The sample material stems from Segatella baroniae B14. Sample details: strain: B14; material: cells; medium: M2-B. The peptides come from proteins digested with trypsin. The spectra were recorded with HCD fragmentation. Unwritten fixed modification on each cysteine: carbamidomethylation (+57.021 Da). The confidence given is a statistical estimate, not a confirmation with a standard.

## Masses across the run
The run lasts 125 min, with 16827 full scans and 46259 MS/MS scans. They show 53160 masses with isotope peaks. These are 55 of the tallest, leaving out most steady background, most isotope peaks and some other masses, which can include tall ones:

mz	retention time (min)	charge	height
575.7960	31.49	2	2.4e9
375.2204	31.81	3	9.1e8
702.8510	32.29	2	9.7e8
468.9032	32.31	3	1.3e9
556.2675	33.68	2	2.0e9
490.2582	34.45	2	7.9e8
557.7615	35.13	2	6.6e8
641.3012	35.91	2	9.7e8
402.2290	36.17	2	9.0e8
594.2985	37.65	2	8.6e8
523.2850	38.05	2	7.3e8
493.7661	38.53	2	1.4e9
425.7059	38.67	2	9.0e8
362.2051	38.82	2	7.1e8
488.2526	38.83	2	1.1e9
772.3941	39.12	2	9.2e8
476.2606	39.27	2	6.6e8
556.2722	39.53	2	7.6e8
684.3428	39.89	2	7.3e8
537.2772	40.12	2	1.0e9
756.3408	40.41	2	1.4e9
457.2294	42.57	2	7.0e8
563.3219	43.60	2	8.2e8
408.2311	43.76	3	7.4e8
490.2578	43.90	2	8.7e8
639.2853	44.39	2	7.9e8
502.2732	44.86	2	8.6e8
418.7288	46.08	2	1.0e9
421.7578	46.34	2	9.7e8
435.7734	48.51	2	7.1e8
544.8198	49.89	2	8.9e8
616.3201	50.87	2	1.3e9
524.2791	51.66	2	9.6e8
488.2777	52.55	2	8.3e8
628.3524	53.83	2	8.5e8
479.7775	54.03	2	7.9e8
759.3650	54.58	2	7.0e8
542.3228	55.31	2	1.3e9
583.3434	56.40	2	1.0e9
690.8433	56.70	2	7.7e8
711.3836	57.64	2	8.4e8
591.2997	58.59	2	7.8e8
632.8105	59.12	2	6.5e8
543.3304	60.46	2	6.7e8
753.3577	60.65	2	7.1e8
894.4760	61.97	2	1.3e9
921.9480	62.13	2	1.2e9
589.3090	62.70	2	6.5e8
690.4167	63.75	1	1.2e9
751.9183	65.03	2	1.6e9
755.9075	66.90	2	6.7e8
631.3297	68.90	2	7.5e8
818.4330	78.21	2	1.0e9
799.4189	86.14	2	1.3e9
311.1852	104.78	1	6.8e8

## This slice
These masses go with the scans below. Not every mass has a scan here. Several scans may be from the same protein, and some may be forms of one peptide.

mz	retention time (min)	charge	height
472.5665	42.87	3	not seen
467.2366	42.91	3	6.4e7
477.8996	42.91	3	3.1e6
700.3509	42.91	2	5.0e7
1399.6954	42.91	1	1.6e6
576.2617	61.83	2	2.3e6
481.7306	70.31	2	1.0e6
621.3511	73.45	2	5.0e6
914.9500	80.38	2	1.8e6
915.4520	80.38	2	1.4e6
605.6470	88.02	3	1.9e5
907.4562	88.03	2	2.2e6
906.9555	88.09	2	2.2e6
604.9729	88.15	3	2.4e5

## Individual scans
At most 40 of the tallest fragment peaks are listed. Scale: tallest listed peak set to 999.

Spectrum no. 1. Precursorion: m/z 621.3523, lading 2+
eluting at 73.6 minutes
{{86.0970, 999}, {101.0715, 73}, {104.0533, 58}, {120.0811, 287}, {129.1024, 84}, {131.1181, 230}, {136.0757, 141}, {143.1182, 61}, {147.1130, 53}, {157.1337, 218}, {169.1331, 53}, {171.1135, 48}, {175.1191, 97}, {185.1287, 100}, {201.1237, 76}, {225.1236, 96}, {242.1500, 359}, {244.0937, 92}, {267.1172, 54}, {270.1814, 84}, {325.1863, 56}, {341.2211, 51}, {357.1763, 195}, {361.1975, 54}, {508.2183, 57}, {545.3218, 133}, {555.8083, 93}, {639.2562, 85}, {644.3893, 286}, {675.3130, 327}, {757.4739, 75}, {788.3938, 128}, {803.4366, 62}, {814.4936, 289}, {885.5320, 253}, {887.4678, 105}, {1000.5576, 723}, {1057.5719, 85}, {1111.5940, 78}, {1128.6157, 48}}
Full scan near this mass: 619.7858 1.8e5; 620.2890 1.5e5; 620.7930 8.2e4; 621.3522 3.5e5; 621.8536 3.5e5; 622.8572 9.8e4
Fragment annotation:
175.12	y1
361.20	y2
545.32	y4
644.39	y5
757.47	y6
814.49	y7
885.53	y8
1000.56	y9
1128.62	y10
242.15	b2
357.18	b3
1111.59	y10-NH3
555.81	y10-H2O²⁺
225.12	b2-NH3
143.12	internal-GI-CO
157.13	internal-AL-CO
171.11	internal-GI
185.13	internal-AL
244.09	internal-QD
270.18	internal-GIV
341.22	internal-AGIV
86.10	immonium L/I
101.07	immonium Q
Candidate: LQDAGIVALWR (confident, 99%)

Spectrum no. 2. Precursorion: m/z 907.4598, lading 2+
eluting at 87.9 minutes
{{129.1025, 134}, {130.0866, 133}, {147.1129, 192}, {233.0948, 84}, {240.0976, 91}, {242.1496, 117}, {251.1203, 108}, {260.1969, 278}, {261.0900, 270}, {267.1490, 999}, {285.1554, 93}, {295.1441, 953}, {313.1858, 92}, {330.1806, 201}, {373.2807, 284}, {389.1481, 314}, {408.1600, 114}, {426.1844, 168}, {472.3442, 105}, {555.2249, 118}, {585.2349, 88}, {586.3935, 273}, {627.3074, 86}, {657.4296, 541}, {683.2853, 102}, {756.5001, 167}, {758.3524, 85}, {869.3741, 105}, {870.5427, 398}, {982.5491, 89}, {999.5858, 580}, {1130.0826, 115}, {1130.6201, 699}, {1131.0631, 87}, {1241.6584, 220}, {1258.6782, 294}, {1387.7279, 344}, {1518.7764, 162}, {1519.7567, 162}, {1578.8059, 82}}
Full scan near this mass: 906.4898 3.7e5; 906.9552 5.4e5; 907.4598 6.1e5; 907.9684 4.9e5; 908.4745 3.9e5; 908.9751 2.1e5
Fragment annotation:
147.11	y1
260.20	y2
373.28	y3
472.34	y4
586.39	y5
657.43	y6
756.50	y7
870.54	y8
999.59	y9
1130.62	y10
1258.68	y11
1387.73	y12
1518.78	y13
295.14	b2
426.18	b3
555.22	b4
683.29	b5
129.10	y1-H2O
130.09	y1-NH3
982.55	y9-NH3
1241.66	y11-NH3
267.15	a2
233.09	internal-ME-CO
261.09	internal-ME
285.16	internal-NVA
389.15	internal-MEQ
408.16	internal-FME
Candidate: FFMEQMENVANVILK selected as M+1 (confident, 99%)

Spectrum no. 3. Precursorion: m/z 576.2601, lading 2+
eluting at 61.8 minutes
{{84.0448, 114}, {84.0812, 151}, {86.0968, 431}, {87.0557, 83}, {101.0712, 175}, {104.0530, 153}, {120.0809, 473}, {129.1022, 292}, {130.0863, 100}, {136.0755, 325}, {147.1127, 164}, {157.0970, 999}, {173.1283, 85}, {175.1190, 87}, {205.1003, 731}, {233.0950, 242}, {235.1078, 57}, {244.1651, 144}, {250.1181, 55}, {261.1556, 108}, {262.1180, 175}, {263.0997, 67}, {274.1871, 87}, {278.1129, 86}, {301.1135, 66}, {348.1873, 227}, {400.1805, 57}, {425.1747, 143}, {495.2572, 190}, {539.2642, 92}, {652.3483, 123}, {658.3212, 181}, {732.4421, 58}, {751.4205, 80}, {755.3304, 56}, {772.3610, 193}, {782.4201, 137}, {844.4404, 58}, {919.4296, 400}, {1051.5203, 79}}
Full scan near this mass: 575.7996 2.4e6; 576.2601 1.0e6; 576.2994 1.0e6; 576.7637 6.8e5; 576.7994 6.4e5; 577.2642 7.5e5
Fragment annotation:
147.11	y1
261.16	y2
348.19	y3
495.26	y4
658.32	y5
772.36	y6
919.43	y7
233.10	b2
129.10	y1-H2O
130.09	y1-NH3
755.33	y6-NH3
205.10	a2
235.11	internal-FS
250.12	internal-NY-CO
262.12	internal-FN
278.11	internal-NY
84.08	immonium K-NH3
87.06	immonium N
104.05	immonium M
120.08	immonium F
136.08	immonium Y
Candidate: TMFNYFSNK (confident, 99%)

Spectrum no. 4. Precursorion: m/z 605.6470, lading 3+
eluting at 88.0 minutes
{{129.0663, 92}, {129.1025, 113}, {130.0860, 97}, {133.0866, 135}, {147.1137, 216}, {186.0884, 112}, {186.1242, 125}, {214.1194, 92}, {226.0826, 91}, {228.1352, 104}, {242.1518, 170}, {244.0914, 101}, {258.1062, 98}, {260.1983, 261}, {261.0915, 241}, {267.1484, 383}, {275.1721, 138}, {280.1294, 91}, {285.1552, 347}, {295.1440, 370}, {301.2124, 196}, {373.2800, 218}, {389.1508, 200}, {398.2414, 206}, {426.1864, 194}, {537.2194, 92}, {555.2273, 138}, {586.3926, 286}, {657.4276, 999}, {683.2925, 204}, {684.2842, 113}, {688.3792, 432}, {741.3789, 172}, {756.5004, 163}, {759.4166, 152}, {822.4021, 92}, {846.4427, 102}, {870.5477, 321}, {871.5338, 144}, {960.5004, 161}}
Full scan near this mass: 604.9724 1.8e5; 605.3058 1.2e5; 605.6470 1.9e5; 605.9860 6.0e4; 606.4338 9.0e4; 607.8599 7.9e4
Fragment annotation:
147.11	y1
260.20	y2
373.28	y3
586.39	y5
657.43	y6
756.50	y7
870.55	y8
295.14	b2
426.19	b3
555.23	b4
683.29	b5
129.10	y1-H2O
130.09	y1-NH3
537.22	b4-H2O
267.15	a2
186.09	internal-AN
186.12	internal-NV-CO
214.12	internal-NV
226.08	internal-EN-H2O
244.09	internal-EN
261.09	internal-ME
285.16	internal-NVA
389.15	internal-MEQ
398.24	internal-ANVI
Candidate: FFMEQMENVANVILK selected as M+2 (probable, 85%)

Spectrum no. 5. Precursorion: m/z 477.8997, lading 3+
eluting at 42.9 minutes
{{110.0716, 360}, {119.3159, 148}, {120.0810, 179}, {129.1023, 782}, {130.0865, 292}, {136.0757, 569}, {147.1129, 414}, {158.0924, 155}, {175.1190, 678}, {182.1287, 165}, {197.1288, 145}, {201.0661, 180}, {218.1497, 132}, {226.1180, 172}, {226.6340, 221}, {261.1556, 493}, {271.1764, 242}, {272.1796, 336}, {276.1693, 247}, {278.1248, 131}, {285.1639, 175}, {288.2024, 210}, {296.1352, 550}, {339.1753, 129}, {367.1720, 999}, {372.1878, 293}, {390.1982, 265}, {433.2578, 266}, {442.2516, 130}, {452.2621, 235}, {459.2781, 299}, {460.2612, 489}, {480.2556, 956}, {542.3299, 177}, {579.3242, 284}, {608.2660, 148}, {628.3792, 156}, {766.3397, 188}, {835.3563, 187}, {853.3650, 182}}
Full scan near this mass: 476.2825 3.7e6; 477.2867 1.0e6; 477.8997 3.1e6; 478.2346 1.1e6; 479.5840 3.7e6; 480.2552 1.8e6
Fragment annotation:
147.11	y1
261.16	y2
390.20	y3
608.27	y4
766.34	y6
853.37	y7
296.14	b3
367.17	b4
480.26	b5
579.32	b6
129.10	y1-H2O
130.09	y1-NH3
372.19	y3-H2O
835.36	y7-H2O
278.12	b3-H2O
339.18	a4
452.26	a5
110.07	immonium H
Candidate: ASHALVSGTW[Dioxidation]ENK (probable, 90%)

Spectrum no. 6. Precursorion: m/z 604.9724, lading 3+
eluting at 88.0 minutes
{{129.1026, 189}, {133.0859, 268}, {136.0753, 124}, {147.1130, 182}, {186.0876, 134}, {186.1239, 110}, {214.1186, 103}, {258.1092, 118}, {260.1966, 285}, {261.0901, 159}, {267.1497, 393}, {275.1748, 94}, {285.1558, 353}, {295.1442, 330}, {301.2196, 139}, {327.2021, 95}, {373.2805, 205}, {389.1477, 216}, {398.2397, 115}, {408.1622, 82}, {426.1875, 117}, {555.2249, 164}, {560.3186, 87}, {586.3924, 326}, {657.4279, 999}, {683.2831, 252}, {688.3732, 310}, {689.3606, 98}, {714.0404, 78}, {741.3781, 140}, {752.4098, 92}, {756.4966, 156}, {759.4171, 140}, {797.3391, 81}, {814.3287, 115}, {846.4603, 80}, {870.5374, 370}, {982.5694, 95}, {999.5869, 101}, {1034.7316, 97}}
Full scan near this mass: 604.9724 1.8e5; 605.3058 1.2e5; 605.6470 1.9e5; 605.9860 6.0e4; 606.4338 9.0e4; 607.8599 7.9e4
Fragment annotation:
147.11	y1
260.20	y2
373.28	y3
586.39	y5
657.43	y6
756.50	y7
870.54	y8
999.59	y9
295.14	b2
426.19	b3
555.22	b4
683.28	b5
814.33	b6
129.10	y1-H2O
982.57	y9-NH3
267.15	a2
186.09	internal-AN
186.12	internal-NV-CO
214.12	internal-NV
258.11	internal-EQ
261.09	internal-ME
285.16	internal-NVA
327.20	internal-NVI
389.15	internal-MEQ
398.24	internal-ANVI
Candidate: FFMEQMENVANVILK (confident, 99%)

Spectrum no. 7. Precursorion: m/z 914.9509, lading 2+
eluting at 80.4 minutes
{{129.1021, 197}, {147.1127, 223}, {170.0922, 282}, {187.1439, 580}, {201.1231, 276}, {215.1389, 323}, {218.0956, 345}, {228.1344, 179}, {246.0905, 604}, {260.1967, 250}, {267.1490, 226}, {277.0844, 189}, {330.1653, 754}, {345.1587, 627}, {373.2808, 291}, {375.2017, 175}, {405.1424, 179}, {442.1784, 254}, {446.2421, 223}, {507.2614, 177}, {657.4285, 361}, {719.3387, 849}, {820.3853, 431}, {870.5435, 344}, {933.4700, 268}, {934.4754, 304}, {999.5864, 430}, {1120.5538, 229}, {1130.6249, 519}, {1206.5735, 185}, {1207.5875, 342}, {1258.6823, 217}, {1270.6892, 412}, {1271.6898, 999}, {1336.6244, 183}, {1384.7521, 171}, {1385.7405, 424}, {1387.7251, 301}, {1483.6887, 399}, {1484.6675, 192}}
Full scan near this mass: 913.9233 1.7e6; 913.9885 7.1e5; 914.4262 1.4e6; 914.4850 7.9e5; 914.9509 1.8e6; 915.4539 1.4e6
Relative to scan 6, this peptide measures about 15.99 Da heavier. Shared peaks include scan 6's y1, y2, y3, y6, y8 and y9. Shifted by that mass: scan 6's b3 to 442.18.
Fragment annotation:
147.11	y1
260.20	y2
373.28	y3
657.43	y6
870.54	y8
999.59	y9
1130.62	y10
1258.68	y11
1387.73	y12
442.18	b3
129.10	y1-H2O
267.15	a2
405.14	internal-M[Oxidation]EQ
Candidate: FFM[Oxidation]EQMENVANVILK (confident, 99%)
Likely also present: NMVFESWLTPDATGMK (2+, m/z 913.92): b2 246.09, b3 345.16, y5 507.26, y7 719.34, y8 820.39, y9 933.47

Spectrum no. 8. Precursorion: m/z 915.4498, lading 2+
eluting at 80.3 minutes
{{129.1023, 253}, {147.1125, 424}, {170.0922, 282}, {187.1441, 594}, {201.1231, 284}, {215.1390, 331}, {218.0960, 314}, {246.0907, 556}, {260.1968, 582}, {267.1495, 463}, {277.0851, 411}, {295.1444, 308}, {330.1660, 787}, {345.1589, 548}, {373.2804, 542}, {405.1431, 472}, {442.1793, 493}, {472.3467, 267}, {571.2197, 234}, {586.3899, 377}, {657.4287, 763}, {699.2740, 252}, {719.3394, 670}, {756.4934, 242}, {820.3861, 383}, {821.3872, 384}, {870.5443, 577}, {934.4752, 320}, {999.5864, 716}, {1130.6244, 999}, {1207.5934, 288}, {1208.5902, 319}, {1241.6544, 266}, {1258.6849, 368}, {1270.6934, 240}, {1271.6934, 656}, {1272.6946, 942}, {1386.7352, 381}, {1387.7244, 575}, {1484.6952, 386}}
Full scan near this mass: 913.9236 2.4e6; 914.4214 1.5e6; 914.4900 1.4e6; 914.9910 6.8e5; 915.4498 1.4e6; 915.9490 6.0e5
Fragment annotation:
147.11	y1
260.20	y2
373.28	y3
472.35	y4
586.39	y5
657.43	y6
756.49	y7
870.54	y8
999.59	y9
1130.62	y10
1258.68	y11
1387.72	y12
295.14	b2
442.18	b3
571.22	b4
699.27	b5
129.10	y1-H2O
1241.65	y11-NH3
267.15	a2
277.09	internal-M[Oxidation]E
405.14	internal-M[Oxidation]EQ
Candidate: FFM[Oxidation]EQMENVANVILK selected as M+1 (confident, 99%)

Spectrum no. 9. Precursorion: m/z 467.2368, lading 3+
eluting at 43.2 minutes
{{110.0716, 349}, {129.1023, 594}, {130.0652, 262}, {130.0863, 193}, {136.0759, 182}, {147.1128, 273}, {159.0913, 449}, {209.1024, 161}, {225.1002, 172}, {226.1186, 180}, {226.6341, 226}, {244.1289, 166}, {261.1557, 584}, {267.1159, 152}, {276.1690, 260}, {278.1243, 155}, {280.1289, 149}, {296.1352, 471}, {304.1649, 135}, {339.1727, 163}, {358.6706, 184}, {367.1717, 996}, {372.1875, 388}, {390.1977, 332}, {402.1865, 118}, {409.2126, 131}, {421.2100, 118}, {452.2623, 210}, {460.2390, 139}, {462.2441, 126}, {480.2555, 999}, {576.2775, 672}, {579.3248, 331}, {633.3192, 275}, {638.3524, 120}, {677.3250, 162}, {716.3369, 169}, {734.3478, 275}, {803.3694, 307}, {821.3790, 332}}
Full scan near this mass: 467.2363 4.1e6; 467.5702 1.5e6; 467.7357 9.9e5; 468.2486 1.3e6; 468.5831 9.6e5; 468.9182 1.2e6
Compared with scan 5, this peptide measures about 31.99 Da lighter. Recurring here: that scan's b3, b4, b5, b6, y1, y2 and y3. Moved by the same mass: that scan's y4 to 576.28, y6 to 734.35, y7 to 821.38.
Fragment annotation:
147.11	y1
261.16	y2
390.20	y3
576.28	y4
677.33	y5
734.35	y6
821.38	y7
296.14	b3
367.17	b4
480.26	b5
579.32	b6
129.10	y1-H2O
130.09	y1-NH3
244.13	y2-NH3
372.19	y3-H2O
280.13	y4-NH3²⁺
716.34	y6-H2O
358.67	y6-H2O²⁺
803.37	y7-H2O
402.19	y7-H2O²⁺
278.12	b3-H2O
462.24	b5-H2O
452.26	a5
209.10	internal-HA
225.10	internal-SH
110.07	immonium H
159.09	immonium W
Candidate: ASHALVSGTWENK (confident, 99%)

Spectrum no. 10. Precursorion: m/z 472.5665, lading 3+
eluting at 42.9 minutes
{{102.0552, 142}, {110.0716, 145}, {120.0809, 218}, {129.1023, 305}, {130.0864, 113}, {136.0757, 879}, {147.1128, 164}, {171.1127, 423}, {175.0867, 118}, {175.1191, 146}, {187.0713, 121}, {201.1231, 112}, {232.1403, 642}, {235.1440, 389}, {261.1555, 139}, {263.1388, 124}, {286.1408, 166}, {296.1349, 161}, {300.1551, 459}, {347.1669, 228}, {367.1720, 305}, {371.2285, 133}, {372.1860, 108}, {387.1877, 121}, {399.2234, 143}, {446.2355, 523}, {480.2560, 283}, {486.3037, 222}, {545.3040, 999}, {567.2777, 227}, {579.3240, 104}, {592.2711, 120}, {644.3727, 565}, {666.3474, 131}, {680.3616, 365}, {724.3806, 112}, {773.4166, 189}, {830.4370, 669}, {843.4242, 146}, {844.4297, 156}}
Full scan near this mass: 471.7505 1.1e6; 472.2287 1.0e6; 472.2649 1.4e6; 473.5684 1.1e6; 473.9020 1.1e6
Against scan 9, this peptide measures about 15.99 Da heavier. The peaks in common include that scan's b3, b4, b5, b6, y1 and y2. Moved by the same mass: scan 9's y4 to 592.27.
Fragment annotation:
147.11	y1
261.16	y2
592.27	y4
347.17	y5²⁺
296.13	b3
367.17	b4
480.26	b5
579.32	b6
129.10	y1-H2O
130.09	y1-NH3
372.19	y3-H2O
175.09	b4-H2O²⁺
102.06	immonium E
110.07	immonium H
Candidate: ASHALVSGTW[Oxidation]ENK (likely, 75%)

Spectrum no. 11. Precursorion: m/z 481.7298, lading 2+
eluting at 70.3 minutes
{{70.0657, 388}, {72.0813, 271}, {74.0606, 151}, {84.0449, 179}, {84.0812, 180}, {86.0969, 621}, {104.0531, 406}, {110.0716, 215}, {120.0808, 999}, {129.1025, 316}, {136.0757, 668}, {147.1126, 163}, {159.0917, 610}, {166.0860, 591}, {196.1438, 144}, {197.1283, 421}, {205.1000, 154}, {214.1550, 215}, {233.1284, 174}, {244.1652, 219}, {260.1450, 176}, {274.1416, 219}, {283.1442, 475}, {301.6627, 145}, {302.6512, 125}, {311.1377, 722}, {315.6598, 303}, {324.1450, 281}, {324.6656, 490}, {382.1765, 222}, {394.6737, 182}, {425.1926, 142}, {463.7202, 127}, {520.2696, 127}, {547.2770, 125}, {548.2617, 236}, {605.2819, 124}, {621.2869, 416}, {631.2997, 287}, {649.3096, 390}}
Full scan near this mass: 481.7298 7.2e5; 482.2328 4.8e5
Fragment annotation: nothing assigned
Candidate: no confident match

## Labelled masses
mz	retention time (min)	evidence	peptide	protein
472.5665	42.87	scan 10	ASHALVSGTW[Oxidation]ENK (uncertain)	B-1,4-endoglucanase (D8DY19), if the peptide is right
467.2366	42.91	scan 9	ASHALVSGTWENK	B-1,4-endoglucanase (D8DY19)
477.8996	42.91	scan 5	ASHALVSGTW[Dioxidation]ENK	B-1,4-endoglucanase (D8DY19)
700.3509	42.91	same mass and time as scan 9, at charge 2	ASHALVSGTWENK	B-1,4-endoglucanase (D8DY19)
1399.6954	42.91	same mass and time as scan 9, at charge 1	ASHALVSGTWENK	B-1,4-endoglucanase (D8DY19)
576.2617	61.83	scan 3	TMFNYFSNK	B-1,4-endoglucanase (D8DY19)
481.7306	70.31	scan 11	unknown	-
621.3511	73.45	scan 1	LQDAGIVALWR	B-1,4-endoglucanase (D8DY19)
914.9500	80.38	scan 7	FFM[Oxidation]EQMENVANVILK	B-1,4-endoglucanase (D8DY19)
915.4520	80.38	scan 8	FFM[Oxidation]EQMENVANVILK selected as M+1	B-1,4-endoglucanase (D8DY19)
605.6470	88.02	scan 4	FFMEQMENVANVILK selected as M+2	B-1,4-endoglucanase (D8DY19)
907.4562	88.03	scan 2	FFMEQMENVANVILK selected as M+1	B-1,4-endoglucanase (D8DY19)
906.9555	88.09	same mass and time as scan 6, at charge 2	FFMEQMENVANVILK	B-1,4-endoglucanase (D8DY19)
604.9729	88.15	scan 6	FFMEQMENVANVILK	B-1,4-endoglucanase (D8DY19)

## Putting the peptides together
- Scans 1, 2, 3, 4, 5, 6, 7, 8 and 9: 4 peptides of B-1,4-endoglucanase (PBR_0368, D8DY19, Segatella baroniae). These scans cover residues 218-256 and 294-302 of its 776 residues. Scan 10 may belong here too.